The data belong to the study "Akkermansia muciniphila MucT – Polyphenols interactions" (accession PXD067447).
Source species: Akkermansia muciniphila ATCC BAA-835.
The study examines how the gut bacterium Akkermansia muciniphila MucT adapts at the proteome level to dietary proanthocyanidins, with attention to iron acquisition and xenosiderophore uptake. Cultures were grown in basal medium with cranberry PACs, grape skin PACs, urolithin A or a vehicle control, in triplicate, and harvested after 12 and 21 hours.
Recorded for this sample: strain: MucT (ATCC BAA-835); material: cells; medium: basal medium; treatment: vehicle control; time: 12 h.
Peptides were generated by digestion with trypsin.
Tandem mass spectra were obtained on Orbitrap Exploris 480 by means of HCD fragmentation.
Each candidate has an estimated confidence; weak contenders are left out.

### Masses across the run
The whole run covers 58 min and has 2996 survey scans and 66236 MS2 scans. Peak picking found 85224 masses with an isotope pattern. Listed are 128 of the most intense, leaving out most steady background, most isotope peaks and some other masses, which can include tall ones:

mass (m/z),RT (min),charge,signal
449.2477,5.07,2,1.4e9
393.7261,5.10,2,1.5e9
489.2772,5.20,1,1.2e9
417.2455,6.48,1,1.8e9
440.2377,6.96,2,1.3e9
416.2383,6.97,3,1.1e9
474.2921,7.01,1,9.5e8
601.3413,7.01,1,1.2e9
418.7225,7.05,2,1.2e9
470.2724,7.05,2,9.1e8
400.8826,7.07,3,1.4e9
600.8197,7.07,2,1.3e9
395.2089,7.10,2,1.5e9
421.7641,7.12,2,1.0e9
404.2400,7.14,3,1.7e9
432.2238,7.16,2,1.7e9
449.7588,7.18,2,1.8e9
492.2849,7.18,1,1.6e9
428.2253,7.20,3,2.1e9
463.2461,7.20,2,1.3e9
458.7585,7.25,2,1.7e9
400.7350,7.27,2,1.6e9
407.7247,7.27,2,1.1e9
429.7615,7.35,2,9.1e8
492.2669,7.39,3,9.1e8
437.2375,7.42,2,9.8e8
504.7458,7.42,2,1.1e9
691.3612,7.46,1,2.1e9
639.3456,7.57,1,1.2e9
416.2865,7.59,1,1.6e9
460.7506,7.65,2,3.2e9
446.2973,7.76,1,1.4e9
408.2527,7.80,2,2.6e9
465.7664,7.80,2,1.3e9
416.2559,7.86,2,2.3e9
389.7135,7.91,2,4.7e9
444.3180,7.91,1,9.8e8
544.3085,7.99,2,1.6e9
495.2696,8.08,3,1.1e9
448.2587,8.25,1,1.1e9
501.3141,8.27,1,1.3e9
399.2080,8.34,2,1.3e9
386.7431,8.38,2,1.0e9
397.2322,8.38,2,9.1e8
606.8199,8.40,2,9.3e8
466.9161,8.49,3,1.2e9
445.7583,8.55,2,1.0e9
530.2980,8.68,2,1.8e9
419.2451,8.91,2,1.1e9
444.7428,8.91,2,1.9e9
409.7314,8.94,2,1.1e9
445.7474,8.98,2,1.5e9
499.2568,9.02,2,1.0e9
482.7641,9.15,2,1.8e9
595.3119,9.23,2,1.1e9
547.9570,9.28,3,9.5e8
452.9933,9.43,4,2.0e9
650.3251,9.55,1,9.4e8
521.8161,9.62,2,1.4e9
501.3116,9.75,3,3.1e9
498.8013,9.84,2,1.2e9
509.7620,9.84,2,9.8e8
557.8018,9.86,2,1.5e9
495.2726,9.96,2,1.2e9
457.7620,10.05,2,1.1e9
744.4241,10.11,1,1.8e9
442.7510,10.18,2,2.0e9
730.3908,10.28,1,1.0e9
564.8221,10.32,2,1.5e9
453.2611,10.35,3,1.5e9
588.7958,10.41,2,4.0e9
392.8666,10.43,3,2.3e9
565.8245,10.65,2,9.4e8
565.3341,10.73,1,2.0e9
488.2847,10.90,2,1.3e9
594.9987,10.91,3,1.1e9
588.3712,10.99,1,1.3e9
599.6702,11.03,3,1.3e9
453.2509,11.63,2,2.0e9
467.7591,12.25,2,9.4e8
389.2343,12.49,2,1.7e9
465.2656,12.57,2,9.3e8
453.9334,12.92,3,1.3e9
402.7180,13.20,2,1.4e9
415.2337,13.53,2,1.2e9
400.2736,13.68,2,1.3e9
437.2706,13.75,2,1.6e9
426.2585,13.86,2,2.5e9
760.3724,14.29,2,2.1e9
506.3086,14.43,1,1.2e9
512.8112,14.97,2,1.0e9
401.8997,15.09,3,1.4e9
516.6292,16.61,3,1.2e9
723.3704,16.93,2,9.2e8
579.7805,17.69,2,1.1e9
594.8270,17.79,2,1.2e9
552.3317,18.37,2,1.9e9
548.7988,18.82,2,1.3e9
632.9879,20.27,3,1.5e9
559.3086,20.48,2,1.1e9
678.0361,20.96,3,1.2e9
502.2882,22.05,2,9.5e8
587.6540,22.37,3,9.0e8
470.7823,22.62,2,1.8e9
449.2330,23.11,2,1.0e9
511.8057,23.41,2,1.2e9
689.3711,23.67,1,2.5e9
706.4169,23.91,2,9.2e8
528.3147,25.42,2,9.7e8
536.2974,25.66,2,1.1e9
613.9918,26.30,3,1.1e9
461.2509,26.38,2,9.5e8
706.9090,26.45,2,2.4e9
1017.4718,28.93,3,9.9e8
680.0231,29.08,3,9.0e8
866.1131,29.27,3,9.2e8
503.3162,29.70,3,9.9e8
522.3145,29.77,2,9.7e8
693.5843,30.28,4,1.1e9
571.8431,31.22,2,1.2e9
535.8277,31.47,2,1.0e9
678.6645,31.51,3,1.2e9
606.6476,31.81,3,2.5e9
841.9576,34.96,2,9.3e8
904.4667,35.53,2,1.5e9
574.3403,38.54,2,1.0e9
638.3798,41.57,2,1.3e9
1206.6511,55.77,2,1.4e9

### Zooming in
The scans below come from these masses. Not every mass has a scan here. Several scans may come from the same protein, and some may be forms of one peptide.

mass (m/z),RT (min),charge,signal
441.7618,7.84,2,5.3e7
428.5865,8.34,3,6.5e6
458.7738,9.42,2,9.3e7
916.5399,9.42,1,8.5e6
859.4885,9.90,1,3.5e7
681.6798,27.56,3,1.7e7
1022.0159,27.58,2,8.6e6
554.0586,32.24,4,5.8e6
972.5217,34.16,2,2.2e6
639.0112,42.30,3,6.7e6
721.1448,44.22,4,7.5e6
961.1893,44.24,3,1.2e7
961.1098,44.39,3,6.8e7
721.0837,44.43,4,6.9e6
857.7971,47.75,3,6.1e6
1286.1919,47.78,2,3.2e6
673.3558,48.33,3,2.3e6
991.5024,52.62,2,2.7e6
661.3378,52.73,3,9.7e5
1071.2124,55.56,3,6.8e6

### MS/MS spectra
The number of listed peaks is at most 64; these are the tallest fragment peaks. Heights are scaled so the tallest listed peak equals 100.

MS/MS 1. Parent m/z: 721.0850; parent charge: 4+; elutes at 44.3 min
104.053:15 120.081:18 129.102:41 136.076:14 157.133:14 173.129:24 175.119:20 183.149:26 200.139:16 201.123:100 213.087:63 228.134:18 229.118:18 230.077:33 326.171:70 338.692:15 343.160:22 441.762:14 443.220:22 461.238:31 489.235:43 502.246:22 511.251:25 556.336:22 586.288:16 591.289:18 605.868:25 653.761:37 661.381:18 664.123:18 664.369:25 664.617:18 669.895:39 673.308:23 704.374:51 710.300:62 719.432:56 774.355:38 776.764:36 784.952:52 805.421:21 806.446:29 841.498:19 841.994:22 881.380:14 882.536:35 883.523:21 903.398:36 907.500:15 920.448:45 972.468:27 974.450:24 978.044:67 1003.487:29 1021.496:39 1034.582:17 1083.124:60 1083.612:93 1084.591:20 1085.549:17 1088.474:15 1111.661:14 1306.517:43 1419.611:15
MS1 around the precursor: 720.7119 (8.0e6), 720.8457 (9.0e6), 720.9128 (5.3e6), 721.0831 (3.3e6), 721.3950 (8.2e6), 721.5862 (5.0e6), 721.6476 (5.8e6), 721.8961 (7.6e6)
Suggested sequence: TARDFLTDTVDNIICDNAETTEHMR
Chance of being right: 0.99
Protein: Ribonuclease G (CXT95_07450, A0A2N8I1Y1)
Fragment annotation: {"710.300": "y12++", "704.374": "b6", "920.448": "b8", "1306.517": "y11", "1021.496": "b9", "774.355": "y6", "653.761": "y11++", "903.398": "y7", "1003.487": "b9-H2O", "511.251": "b9++", "673.308": "y5", "343.160": "int(DNI)", "443.220": "y3", "502.246": "b9-H2O++", "805.421": "b7", "175.119": "y1", "120.081": "imm. F", "591.289": "b5", "1419.611": "y12", "104.053": "imm. M", "1088.474": "y9", "881.380": "y15++"}

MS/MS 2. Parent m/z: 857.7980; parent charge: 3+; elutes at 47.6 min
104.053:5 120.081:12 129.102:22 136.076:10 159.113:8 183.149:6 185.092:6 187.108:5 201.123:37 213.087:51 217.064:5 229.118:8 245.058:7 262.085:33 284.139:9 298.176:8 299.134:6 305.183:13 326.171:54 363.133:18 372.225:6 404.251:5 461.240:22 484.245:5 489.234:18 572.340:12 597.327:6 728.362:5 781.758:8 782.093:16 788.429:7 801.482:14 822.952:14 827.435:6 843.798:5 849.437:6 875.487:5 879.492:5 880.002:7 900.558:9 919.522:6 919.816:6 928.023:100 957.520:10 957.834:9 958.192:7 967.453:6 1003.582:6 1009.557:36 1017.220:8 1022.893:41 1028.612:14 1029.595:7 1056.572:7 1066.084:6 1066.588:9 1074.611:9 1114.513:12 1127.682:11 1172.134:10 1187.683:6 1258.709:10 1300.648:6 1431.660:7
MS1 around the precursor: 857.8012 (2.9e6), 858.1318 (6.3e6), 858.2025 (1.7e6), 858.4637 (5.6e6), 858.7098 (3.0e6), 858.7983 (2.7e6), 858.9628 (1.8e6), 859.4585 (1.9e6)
Suggested sequence: DIPDIYPIGSEIMVQVTKGPIGTK
Chance of being right: 0.99
Protein: Ribonuclease G (CXT95_07450, A0A2N8I1Y1)
Fragment annotation: {"928.023": "y18++", "326.171": "b3", "213.087": "int(PD)", "201.123": "a2", "1009.557": "y19++", "129.102": "y1-H2O", "489.234": "int(PDIY)", "782.093": "y22+++ iso1", "1028.612": "y10", "822.952": "y16++", "801.482": "y8", "305.183": "y3", "572.340": "y6", "1127.682": "y11", "1258.709": "y12", "136.076": "imm. Y", "1172.134": "y22++", "900.558": "y9", "1066.588": "y20++ iso1", "781.758": "y22+++", "298.176": "a3", "229.118": "b2", "185.092": "int(PD-CO)", "1066.084": "y20++", "597.327": "int(PIGSEI)", "104.053": "imm. M", "879.492": "y17++"}

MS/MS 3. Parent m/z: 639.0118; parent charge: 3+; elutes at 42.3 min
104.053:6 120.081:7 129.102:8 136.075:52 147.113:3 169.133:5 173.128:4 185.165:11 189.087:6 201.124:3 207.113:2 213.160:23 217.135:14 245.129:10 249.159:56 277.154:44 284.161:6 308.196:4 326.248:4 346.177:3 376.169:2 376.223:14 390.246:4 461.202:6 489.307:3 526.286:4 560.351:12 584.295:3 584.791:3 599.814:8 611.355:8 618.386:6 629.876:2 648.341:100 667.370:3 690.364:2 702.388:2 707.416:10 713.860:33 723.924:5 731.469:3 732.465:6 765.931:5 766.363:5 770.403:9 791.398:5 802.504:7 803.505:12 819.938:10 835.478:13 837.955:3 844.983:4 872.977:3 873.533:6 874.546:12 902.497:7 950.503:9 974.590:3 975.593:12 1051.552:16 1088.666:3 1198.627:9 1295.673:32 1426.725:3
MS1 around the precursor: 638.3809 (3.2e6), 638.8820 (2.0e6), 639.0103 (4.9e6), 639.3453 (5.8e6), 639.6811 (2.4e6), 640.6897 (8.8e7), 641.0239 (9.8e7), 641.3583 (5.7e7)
Suggested sequence: YLVLMPFTDQFGISRK
Chance of being right: 0.99
Protein: Ribonuclease G (CXT95_07450, A0A2N8I1Y1)
Fragment annotation: {"648.341": "y11++", "249.159": "a2", "136.075": "imm. Y", "277.154": "b2", "713.860": "y12++", "1295.673": "y11", "213.160": "int(LV)", "1051.552": "y9", "217.135": "int(PF-CO)", "376.223": "b3", "835.478": "y7", "560.351": "y5", "185.165": "int(LV-CO)", "245.129": "int(PF)", "819.938": "y14++", "707.416": "y6", "950.503": "y8", "1198.627": "y10", "770.403": "y13++", "129.102": "y1-H2O", "599.814": "y10++", "120.081": "imm. F", "104.053": "imm. M", "461.202": "int(PFTD)", "390.246": "y3", "173.128": "int(IS-CO)", "346.177": "int(PFT)", "1426.725": "y12", "201.124": "int(IS)", "489.307": "b4", "147.113": "y1", "376.169": "int(MPF)"}
Further peaks fit a co-eluting peptide: TSLTAAITSVLAK/2 at m/z 638.38, with b2 189.087, y6 618.386, y7 731.469, y8 802.504, y10 974.590

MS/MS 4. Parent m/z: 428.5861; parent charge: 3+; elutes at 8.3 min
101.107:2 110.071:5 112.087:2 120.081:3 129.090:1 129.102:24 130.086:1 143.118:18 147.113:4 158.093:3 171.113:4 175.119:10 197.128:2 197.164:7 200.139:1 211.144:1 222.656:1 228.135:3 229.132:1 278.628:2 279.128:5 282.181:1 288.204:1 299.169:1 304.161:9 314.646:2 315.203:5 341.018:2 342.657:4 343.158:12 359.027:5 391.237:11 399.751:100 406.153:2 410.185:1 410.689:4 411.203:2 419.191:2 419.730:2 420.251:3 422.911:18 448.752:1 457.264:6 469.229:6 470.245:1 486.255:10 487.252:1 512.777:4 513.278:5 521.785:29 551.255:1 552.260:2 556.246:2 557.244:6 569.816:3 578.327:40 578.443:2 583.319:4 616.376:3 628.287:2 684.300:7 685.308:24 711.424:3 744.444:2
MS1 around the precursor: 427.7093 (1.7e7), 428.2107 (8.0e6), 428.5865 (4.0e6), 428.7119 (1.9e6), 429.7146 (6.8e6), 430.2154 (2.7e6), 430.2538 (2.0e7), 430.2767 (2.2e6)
Suggested sequence: KIEDPKERLR
Chance of being right: 0.99
Protein: Ribonuclease G (CXT95_07450, A0A2N8I1Y1)
Fragment annotation: {"399.751": "y6++", "578.327": "y9++", "521.785": "y8++", "422.911": "precursor-NH3+++", "391.237": "y6-NH3++", "175.119": "y1", "486.255": "b4", "457.264": "y7++", "469.229": "b4-NH3", "513.278": "y8-H2O++ iso1", "512.777": "y8-H2O++", "569.816": "y9-NH3++", "158.093": "y1-NH3", "101.107": "a1", "112.087": "imm. R-NH3", "222.656": "y3++", "288.204": "y2", "448.752": "y7-NH3++"}

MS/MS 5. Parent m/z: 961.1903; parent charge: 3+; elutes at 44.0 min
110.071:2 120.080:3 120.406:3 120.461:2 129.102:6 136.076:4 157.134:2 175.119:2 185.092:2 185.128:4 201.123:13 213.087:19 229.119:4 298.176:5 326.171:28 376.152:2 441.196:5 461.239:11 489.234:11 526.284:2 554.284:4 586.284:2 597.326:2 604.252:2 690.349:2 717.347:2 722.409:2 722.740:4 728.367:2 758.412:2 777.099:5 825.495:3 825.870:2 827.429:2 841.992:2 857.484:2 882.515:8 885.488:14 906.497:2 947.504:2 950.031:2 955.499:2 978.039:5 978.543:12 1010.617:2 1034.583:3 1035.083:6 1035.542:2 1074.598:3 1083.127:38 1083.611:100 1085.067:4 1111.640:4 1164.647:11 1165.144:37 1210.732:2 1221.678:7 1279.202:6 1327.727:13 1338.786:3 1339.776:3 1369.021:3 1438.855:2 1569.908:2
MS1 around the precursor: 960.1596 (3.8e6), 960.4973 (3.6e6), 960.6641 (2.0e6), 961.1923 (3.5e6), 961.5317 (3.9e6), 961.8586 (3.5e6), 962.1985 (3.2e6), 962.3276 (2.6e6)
Against scan 2, the neutral mass is about 310.18 Da heavier. Recurring here: scan 2's b2 and b3. Shifted by that mass, divided by the ion's charge: scan 2's y6 to 882.515 (y9 here), y9 to 1210.732 (y12 here), y10 to 1338.786 (y13 here), y16++ to 978.039 (y19++ here), y17++ to 1034.583 (y20++ here).
Suggested sequence: DIPDIYPIGSEIMVQVTKGPIGTKGPR
Chance of being right: 0.99
Protein: Ribonuclease G (CXT95_07450, A0A2N8I1Y1)
Fragment annotation: {"1083.127": "y21++", "326.171": "b3", "201.123": "a2", "978.543": "y19++ iso1", "489.234": "int(PDIY)", "1164.647": "y22++", "882.515": "y9", "1035.083": "y20++ iso1", "298.176": "a3", "978.039": "y19++", "441.196": "b4", "229.119": "b2", "554.284": "b5", "136.076": "imm. Y", "1074.598": "y21-NH3++", "825.495": "y8", "1338.786": "y13", "1034.583": "y20++", "1010.617": "y10", "586.284": "int(PDIYP)", "1210.732": "y12", "955.499": "precursor-NH3+++", "597.326": "int(PIGSEI)", "717.347": "b6", "175.119": "y1", "526.284": "a5"}

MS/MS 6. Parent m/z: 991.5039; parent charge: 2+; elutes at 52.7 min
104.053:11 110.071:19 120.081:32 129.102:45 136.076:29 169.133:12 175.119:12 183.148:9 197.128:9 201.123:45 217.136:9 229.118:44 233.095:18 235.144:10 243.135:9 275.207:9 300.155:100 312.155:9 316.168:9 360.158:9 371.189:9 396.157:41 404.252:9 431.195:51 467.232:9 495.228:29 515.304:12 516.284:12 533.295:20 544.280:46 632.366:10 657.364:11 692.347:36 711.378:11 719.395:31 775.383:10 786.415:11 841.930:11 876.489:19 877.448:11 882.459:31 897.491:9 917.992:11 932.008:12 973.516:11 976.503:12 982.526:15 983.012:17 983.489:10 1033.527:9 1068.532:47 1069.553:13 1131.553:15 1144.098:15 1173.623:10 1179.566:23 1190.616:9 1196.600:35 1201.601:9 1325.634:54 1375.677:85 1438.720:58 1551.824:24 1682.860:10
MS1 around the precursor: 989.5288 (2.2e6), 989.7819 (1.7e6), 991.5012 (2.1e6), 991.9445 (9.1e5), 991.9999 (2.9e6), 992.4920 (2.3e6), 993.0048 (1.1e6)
Suggested sequence: DLAMLLEQWYSVEEKK
Chance of being right: 0.99
Protein: Ribonuclease G (CXT95_07450, A0A2N8I1Y1)
Fragment annotation: {"300.155": "b3", "1438.720": "y11", "1325.634": "y10", "431.195": "b4", "1068.532": "y8", "544.280": "b5", "129.102": "y1-H2O", "201.123": "a2", "229.118": "b2", "1196.600": "y9", "719.395": "y6", "882.459": "y7", "136.076": "imm. Y", "1551.824": "y12", "1179.566": "y9-NH3", "533.295": "y4", "516.284": "a5", "657.364": "b6", "841.930": "y13++", "104.053": "imm. M", "877.448": "y14++", "786.415": "b7", "632.366": "y5", "1682.860": "y13", "275.207": "y2", "243.135": "int(LE)", "316.168": "int(LAM)", "404.252": "y3"}
Further peaks fit a co-eluting peptide: TMYVIPFCMGPLDSPLAK/2 at m/z 991.99, with b2 233.095, b3 396.157, b4 495.228, y11 1131.553, y13 1375.677

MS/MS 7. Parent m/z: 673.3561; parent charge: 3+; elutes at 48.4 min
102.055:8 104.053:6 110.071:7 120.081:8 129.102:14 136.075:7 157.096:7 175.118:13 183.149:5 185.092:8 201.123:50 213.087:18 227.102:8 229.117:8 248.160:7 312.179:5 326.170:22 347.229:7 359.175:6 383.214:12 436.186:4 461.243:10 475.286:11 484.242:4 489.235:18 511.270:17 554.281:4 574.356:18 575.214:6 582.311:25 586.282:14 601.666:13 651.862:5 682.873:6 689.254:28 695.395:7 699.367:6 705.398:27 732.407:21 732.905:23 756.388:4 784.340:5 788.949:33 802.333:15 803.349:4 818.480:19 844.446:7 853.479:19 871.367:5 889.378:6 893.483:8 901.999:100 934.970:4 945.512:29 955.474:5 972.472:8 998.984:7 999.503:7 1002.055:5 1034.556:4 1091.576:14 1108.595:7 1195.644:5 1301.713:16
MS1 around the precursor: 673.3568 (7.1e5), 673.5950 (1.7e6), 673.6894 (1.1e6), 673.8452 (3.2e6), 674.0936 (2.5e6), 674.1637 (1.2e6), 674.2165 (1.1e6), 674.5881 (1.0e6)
Against scan 2, this peptide measures about 553.33 Da lighter. Shared peaks include that scan's b2 and b3. Shifted by that mass: scan 2's y8 to 248.160 (y2 here), y9 to 347.229 (y3 here), y10 to 475.286 (y4 here), y11 to 574.356 (y5 here), y12 to 705.398 (y6 here).
Suggested sequence: DIPDIYPIGSEIMVQVTK
Chance of being right: 0.99
Protein: Ribonuclease G (CXT95_07450, A0A2N8I1Y1)
Fragment annotation: {"201.123": "a2", "705.398": "y6", "326.170": "b3", "818.480": "y7", "574.356": "y5", "489.235": "int(PDIY)", "1301.713": "y12", "129.102": "y1-H2O", "586.282": "int(PDIYP)", "1091.576": "y10", "475.286": "y4", "102.055": "imm. E", "229.117": "b2", "136.075": "imm. Y", "248.160": "y2", "347.229": "y3", "359.175": "int(MVQ)", "699.367": "int(PDIYPI)", "104.053": "imm. M", "484.242": "int(PIGSE)", "554.281": "b5", "1034.556": "y9"}
Further peaks fit a co-eluting peptide: SPGSMDNISPEIVARIAEEIAQAHR/4 at m/z 673.59, with y1 175.118, b2 185.092, y2 312.179, y3 383.214, y4 511.270, b6 575.214, y5 582.311, b7 689.254, y6 695.395

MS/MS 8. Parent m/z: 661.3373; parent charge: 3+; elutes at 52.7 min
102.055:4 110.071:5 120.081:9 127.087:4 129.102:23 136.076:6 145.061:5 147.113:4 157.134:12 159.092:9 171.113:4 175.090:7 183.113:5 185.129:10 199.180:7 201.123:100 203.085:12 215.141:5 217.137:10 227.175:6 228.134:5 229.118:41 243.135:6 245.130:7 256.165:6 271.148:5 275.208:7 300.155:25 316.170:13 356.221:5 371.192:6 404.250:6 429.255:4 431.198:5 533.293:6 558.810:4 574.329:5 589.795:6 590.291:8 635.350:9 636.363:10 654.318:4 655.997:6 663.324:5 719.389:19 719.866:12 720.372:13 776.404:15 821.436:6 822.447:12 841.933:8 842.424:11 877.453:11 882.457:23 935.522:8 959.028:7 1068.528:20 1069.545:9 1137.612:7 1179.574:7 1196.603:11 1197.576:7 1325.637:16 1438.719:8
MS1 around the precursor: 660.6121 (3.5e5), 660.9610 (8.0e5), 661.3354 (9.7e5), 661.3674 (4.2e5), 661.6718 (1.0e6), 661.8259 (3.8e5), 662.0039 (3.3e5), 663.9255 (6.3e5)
The same neutral mass as scan 6, in a different charge state and at about the same time. Recurring here: scan 6's y6, y7, y8, y9, y10, y11, y13++ and y14++.
Suggested sequence: DLAMLLEQWYSVEEKK
Chance of being right: 0.99
Protein: Ribonuclease G (CXT95_07450, A0A2N8I1Y1)
Fragment annotation: {"201.123": "a2", "229.118": "b2", "300.155": "b3", "129.102": "y1-H2O", "882.457": "y7", "1068.528": "y8", "719.389": "y6", "1325.637": "y10", "776.404": "y12++", "720.372": "y11++ iso1", "316.170": "int(LAM)", "719.866": "y11++", "203.085": "int(AM)", "157.134": "int(LA-CO)", "877.453": "y14++", "1196.603": "y9", "185.129": "int(LA)", "217.137": "int(ML-CO)", "159.092": "imm. W", "1438.719": "y11", "841.933": "y13++", "590.291": "y9-NH3++", "245.130": "int(ML)", "175.090": "int(AM-CO)", "199.180": "int(LL-CO)", "1179.574": "y9-NH3", "275.208": "y2", "371.192": "int(LEQ)", "136.076": "imm. Y", "533.293": "y4", "227.175": "int(LL)", "404.250": "y3", "243.135": "int(LE)", "589.795": "y9-H2O++", "431.198": "b4", "663.324": "y10++", "356.221": "int(LLE)", "215.141": "int(LE-CO)", "429.255": "int(LAML)", "147.113": "y1", "102.055": "imm. E", "654.318": "y10-H2O++"}

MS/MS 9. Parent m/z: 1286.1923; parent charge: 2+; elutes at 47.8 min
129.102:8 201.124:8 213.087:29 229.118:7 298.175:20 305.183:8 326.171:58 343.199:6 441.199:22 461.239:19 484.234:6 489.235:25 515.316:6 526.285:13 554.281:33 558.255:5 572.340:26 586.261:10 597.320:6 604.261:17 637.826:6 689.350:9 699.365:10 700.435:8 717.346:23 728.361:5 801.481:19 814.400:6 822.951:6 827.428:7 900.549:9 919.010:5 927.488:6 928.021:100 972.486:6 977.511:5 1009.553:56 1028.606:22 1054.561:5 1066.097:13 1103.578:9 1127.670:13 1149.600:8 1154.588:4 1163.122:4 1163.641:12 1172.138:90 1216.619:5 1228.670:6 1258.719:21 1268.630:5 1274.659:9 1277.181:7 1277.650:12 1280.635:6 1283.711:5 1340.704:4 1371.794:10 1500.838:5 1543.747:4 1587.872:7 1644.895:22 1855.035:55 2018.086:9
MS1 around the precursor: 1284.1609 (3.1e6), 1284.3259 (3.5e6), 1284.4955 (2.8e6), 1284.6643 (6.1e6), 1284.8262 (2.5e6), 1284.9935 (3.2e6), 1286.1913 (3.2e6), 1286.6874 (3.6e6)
Same neutral mass as scan 2, at another charge and at about the same time. Shared peaks include scan 2's y10, y11, y12, y16++, y18++, y19++, y20++ and y22++.
Suggested sequence: DIPDIYPIGSEIMVQVTKGPIGTK
Chance of being right: 0.99
Protein: Ribonuclease G (CXT95_07450, A0A2N8I1Y1)
Fragment annotation: {"928.021": "y18++", "1172.138": "y22++", "326.171": "b3", "1009.553": "y19++", "1855.035": "y18", "554.281": "b5", "213.087": "int(PD)", "572.340": "y6", "489.235": "int(PDIY)", "717.346": "b6", "441.199": "b4", "1028.606": "y10", "1644.895": "y16", "1258.719": "y12", "298.175": "a3", "801.481": "y8", "526.285": "a5", "1127.670": "y11", "1066.097": "y20++", "1371.794": "y13", "900.549": "y9", "2018.086": "y19", "689.350": "a6", "129.102": "y1-H2O", "305.183": "y3", "700.435": "y7", "201.124": "a2", "229.118": "b2", "1587.872": "y15", "1277.181": "precursor-H2O++", "515.316": "y5", "597.320": "int(PIGSEI)", "927.488": "b8", "1228.670": "y23++", "814.400": "b7", "822.951": "y16++", "1500.838": "y14", "919.010": "y18-H2O++", "1163.122": "y22-H2O++", "1543.747": "b14"}

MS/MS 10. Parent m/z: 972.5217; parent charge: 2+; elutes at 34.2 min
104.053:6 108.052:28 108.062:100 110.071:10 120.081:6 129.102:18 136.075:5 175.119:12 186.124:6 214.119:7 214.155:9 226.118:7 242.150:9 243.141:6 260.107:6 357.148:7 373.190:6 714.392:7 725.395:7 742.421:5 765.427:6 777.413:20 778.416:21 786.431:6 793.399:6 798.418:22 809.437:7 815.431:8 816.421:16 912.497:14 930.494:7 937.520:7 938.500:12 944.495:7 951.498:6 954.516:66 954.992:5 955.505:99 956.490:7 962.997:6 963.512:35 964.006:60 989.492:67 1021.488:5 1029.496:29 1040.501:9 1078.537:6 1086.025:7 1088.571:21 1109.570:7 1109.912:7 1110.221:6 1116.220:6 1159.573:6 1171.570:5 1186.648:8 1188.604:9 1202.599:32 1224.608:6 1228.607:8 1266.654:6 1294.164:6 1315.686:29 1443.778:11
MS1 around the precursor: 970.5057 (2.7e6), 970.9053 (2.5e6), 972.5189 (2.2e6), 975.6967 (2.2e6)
Suggested sequence: QIMQKLNVPDGMGIIMR
Chance of being right: 0.90
Protein: Ribonuclease G (CXT95_07450, A0A2N8I1Y1)
Fragment annotation: {"989.492": "y9", "964.006": "precursor-NH3++", "963.512": "precursor-H2O++", "1202.599": "y11", "1315.686": "y12", "1088.571": "y10", "777.413": "y7", "175.119": "y1", "1443.778": "y13", "214.155": "a2", "242.150": "b2", "937.520": "b8-H2O", "725.395": "b6-NH3", "786.431": "y14++", "373.190": "b3", "104.053": "imm. M", "742.421": "b6"}

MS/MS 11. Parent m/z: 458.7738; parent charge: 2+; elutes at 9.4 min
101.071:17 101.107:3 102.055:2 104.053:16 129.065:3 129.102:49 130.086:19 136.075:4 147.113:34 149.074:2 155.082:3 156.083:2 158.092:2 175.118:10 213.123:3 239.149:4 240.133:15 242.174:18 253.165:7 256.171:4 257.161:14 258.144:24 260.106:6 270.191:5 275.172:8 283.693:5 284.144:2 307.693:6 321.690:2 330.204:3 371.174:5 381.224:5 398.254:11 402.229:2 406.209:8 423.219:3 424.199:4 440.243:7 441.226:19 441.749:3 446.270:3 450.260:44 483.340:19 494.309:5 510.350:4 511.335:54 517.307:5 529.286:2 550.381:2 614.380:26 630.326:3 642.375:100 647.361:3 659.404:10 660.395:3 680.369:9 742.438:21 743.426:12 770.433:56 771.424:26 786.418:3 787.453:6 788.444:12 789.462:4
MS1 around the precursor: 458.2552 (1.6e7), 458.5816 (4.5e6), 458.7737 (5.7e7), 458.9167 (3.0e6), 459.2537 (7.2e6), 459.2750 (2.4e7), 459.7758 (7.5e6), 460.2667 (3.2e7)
Suggested sequence: LRQIMQK
Chance of being right: 0.99
Protein: Ribonuclease G (CXT95_07450, A0A2N8I1Y1)
Fragment annotation: {"642.375": "b5", "770.433": "b6", "511.335": "b4", "129.102": "y1-H2O", "450.260": "precursor-NH3++", "147.113": "y1", "614.380": "a5", "258.144": "y2-NH3", "742.438": "a6", "130.086": "y1-NH3", "483.340": "a4", "101.071": "imm. Q", "104.053": "imm. M", "257.161": "y2-H2O", "398.254": "b3", "406.209": "y3", "275.172": "y2", "253.165": "b2-NH3", "260.106": "int(MQ)", "270.191": "b2", "381.224": "b3-NH3", "494.309": "b4-NH3", "256.171": "b4++", "647.361": "y5", "786.418": "y6-NH3", "630.326": "y5-NH3", "101.107": "imm. K", "321.690": "b5++", "402.229": "y6++"}

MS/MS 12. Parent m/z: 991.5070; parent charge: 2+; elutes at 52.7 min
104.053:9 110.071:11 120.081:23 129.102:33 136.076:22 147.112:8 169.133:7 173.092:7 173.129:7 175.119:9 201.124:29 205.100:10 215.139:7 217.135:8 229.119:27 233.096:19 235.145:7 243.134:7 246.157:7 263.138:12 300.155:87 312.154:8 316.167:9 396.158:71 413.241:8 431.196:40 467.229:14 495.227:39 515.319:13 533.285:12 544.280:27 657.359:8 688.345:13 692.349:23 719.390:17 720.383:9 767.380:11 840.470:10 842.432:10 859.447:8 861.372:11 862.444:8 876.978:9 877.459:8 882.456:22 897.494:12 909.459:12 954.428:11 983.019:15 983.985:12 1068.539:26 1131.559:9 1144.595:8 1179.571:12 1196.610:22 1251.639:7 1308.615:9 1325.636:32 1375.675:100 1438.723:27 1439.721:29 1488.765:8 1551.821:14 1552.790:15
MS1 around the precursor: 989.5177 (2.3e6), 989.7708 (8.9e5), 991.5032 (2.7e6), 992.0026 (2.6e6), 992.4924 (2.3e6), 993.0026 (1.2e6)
Same precursor as scan 6 and at about the same time. Shared peaks include scan 6's y6, y7, y8, y9, y10, y11, y12 and y14++.
Suggested sequence: DLAMLLEQWYSVEEKK
Chance of being right: 0.99
Protein: Ribonuclease G (CXT95_07450, A0A2N8I1Y1)
Fragment annotation: {"300.155": "b3", "431.196": "b4", "129.102": "y1-H2O", "1325.636": "y10", "1439.721": "y11 iso1", "201.124": "a2", "1438.723": "y11", "544.280": "b5", "229.119": "b2", "1068.539": "y8", "136.076": "imm. Y", "1196.610": "y9", "882.456": "y7", "719.390": "y6", "1551.821": "y12", "1179.571": "y9-NH3", "909.459": "b15-H2O++", "533.285": "y4", "104.053": "imm. M", "316.167": "int(LAM)", "1308.615": "y10-NH3", "657.359": "b6", "147.112": "y1", "877.459": "y14++", "243.134": "int(LE)", "215.139": "int(LE-CO)"}
Further peaks fit a co-eluting peptide: TMYVIPFCMGPLDSPLAK/2 at m/z 991.99, with b2 233.096, b3 396.158, b4 495.227, y5 515.319, y11 1131.559, y13 1375.675, y14 1488.765

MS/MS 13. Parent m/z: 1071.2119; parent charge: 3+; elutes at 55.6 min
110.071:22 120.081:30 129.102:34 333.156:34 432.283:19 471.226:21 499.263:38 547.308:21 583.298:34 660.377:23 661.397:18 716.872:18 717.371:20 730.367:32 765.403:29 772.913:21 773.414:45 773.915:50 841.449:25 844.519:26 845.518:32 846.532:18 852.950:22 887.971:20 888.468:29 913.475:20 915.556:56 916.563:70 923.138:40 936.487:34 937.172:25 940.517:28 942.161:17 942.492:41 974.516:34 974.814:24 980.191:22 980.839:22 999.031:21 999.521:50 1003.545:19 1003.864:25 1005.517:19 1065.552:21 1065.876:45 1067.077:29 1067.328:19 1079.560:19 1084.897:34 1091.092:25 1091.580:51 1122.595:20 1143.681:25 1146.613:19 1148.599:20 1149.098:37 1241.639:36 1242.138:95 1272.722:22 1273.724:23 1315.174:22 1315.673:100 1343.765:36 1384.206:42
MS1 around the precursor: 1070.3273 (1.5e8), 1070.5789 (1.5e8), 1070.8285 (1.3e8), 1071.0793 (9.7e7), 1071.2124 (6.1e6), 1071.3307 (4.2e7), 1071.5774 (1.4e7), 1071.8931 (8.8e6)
Suggested sequence: NAFLHFWDALPAALDSSLEEIEREGRPK
Chance of being right: 0.90
Protein: Ribonuclease G (CXT95_07450, A0A2N8I1Y1)
Fragment annotation: {"1242.138": "y22++ iso1", "1149.098": "y21++ iso1", "1241.639": "y22++", "583.298": "b5", "333.156": "b3", "129.102": "y1-H2O", "730.367": "b6", "120.081": "imm. F", "765.403": "y13++", "1091.092": "y20++", "110.071": "imm. H", "1315.174": "y23++", "999.031": "y18++", "1065.552": "precursor-NH3+++", "1148.599": "y21++"}

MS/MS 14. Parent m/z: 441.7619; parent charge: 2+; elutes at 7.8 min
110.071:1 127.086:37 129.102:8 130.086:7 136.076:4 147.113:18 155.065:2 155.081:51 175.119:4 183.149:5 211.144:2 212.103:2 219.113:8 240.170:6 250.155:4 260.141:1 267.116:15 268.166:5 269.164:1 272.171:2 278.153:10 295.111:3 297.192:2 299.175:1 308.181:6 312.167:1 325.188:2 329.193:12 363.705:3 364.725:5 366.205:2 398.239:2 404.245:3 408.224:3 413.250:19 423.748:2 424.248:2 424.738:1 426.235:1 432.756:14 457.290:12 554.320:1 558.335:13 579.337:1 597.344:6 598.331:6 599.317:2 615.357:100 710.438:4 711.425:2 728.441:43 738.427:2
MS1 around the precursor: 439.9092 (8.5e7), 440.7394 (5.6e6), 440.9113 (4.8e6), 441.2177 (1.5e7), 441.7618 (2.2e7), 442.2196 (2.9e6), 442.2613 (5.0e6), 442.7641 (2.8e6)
Suggested sequence: GPIGTKGPR
Chance of being right: 0.99
Protein: Ribonuclease G (CXT95_07450, A0A2N8I1Y1)
Fragment annotation: {"615.357": "y6", "155.081": "b2", "728.441": "y7", "127.086": "a2", "413.250": "y8++", "432.756": "precursor-H2O++", "558.335": "y5", "329.193": "y3", "457.290": "y4", "240.170": "a3", "308.181": "y6++", "597.344": "y6-H2O", "598.331": "y6-NH3", "183.149": "int(PI-CO)", "364.725": "y7++", "268.166": "b3", "250.155": "b3-H2O", "175.119": "y1", "408.224": "b5-H2O", "404.245": "y8-H2O++", "325.188": "b4", "398.239": "a5", "297.192": "a4", "211.144": "int(PI)", "272.171": "y2", "426.235": "b5", "312.167": "y3-NH3", "299.175": "y6-H2O++"}

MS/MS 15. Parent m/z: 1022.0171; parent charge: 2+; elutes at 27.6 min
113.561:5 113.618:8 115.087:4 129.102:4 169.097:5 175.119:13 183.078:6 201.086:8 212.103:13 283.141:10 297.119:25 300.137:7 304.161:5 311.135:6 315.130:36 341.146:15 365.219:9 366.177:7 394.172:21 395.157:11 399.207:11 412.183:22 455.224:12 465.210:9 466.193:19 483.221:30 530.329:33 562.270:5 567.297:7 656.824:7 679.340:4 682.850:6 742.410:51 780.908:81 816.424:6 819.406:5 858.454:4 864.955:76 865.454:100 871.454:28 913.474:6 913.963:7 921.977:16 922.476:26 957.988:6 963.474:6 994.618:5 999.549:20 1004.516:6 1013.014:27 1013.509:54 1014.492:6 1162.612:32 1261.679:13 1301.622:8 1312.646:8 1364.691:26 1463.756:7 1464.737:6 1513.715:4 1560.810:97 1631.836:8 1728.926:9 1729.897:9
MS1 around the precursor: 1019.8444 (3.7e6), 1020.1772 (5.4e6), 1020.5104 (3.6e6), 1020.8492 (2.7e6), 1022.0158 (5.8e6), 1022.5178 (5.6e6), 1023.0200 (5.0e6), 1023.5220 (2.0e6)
Suggested sequence: EANPAPVCVYKEPDLIER
Chance of being right: 0.99
Protein: Ribonuclease G (CXT95_07450, A0A2N8I1Y1)
Fragment annotation: {"865.454": "y15++ iso1", "1560.810": "y13", "780.908": "y13++", "864.955": "y15++", "1013.509": "precursor-NH3++", "742.410": "y6", "315.130": "b3", "530.329": "y4", "1162.612": "y9", "483.221": "b5", "871.454": "y7", "1013.014": "precursor-H2O++", "1364.691": "y11", "922.476": "y16++ iso1", "297.119": "b3-H2O", "412.183": "b4", "394.172": "b4-H2O", "999.549": "y8", "466.193": "b5-NH3", "921.977": "y16++", "1261.679": "y10", "175.119": "y1", "212.103": "int(NP)", "455.224": "a5", "395.157": "b4-NH3", "399.207": "int(PVCV)", "283.141": "int(ANP)", "465.210": "b5-H2O", "365.219": "int(PAPV)", "1301.622": "b12", "1631.836": "y14", "201.086": "b2", "300.137": "int(PVC)", "1463.756": "y12", "567.297": "int(PAPVCV)", "816.424": "y14++", "183.078": "b2-H2O", "682.850": "y11++", "562.270": "int(PVCVY)", "304.161": "y2", "169.097": "int(PA)", "679.340": "b7"}

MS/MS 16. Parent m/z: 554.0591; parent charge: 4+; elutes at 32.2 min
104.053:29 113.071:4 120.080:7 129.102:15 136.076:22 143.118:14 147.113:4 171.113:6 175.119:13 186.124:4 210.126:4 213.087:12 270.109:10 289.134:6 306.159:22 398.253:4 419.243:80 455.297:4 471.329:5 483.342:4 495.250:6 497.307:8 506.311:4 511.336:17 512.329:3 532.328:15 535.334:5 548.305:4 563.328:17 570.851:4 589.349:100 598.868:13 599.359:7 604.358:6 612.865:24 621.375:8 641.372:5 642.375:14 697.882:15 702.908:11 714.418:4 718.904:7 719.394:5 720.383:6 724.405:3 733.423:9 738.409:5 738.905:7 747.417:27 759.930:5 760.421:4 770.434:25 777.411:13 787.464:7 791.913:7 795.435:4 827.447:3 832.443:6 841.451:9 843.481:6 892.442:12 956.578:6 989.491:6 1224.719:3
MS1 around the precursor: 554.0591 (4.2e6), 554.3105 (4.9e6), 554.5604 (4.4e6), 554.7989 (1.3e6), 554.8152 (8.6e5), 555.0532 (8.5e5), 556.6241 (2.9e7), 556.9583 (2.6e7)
Compared with scan 10, this peptide measures about 269.18 Da heavier. Shared peaks include that scan's y1, y7 and y9. Moved by the same mass: scan 10's b2 to 511.336 (b4 here), b3 to 642.375 (b5 here).
Suggested sequence: LRQIMQKLNVPDGMGIIMR
Chance of being right: 0.99
Protein: Ribonuclease G (CXT95_07450, A0A2N8I1Y1)
Fragment annotation: {"589.349": "y5", "419.243": "y3", "104.053": "imm. M", "747.417": "b13++", "770.434": "b6", "612.865": "b10++", "306.159": "y2", "511.336": "b4", "563.328": "b9++", "532.328": "y4", "642.375": "b5", "143.118": "int(GI-CO)", "175.119": "y1", "777.411": "y7", "892.442": "y8", "213.087": "int(PD)", "270.109": "int(PDG)", "841.451": "b15++", "497.307": "b8-H2O++", "718.904": "b12++", "738.905": "b13-NH3++", "604.358": "b10-NH3++", "832.443": "b15-H2O++", "720.383": "y6", "289.134": "y2-NH3", "989.491": "y9", "171.113": "int(GI)", "495.250": "y9++", "738.409": "b13-H2O++", "506.311": "b8++", "398.253": "b3", "455.297": "int(KLNV)", "210.126": "y3++", "483.342": "a4", "1224.719": "b10"}

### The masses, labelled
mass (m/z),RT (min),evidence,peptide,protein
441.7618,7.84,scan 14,GPIGTKGPR,Ribonuclease G (A0A2N8I1Y1)
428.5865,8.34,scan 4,KIEDPKERLR,Ribonuclease G (A0A2N8I1Y1)
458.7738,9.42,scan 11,LRQIMQK,Ribonuclease G (A0A2N8I1Y1)
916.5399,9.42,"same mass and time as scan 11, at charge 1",LRQIMQK,Ribonuclease G (A0A2N8I1Y1)
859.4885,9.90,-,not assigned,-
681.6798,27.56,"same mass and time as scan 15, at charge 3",EANPAPVCVYKEPDLIER,Ribonuclease G (A0A2N8I1Y1)
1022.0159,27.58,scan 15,EANPAPVCVYKEPDLIER,Ribonuclease G (A0A2N8I1Y1)
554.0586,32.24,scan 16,LRQIMQKLNVPDGMGIIMR,Ribonuclease G (A0A2N8I1Y1)
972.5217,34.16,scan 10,QIMQKLNVPDGMGIIMR,Ribonuclease G (A0A2N8I1Y1)
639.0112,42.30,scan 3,YLVLMPFTDQFGISRK,Ribonuclease G (A0A2N8I1Y1)
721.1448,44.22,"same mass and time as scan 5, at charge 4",DIPDIYPIGSEIMVQVTKGPIGTKGPR,Ribonuclease G (A0A2N8I1Y1)
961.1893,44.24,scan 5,DIPDIYPIGSEIMVQVTKGPIGTKGPR,Ribonuclease G (A0A2N8I1Y1)
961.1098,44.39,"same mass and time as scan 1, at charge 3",TARDFLTDTVDNIICDNAETTEHMR,Ribonuclease G (A0A2N8I1Y1)
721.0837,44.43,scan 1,TARDFLTDTVDNIICDNAETTEHMR,Ribonuclease G (A0A2N8I1Y1)
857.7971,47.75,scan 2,DIPDIYPIGSEIMVQVTKGPIGTK,Ribonuclease G (A0A2N8I1Y1)
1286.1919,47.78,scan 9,DIPDIYPIGSEIMVQVTKGPIGTK,Ribonuclease G (A0A2N8I1Y1)
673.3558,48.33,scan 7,DIPDIYPIGSEIMVQVTK,Ribonuclease G (A0A2N8I1Y1)
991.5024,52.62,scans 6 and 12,DLAMLLEQWYSVEEKK,Ribonuclease G (A0A2N8I1Y1)
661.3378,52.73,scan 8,DLAMLLEQWYSVEEKK,Ribonuclease G (A0A2N8I1Y1)
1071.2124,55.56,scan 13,NAFLHFWDALPAALDSSLEEIEREGRPK,Ribonuclease G (A0A2N8I1Y1)

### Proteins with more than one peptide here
- Scans 1, 2, 3, 4, 5, 6, 7, 8, 9, 10, 11, 12, 13, 14, 15 and 16: 13 peptides of Ribonuclease G (CXT95_07450, A0A2N8I1Y1). These scans cover residues 82-109, 119-145, 156-199 and 213-271 of its 531 residues.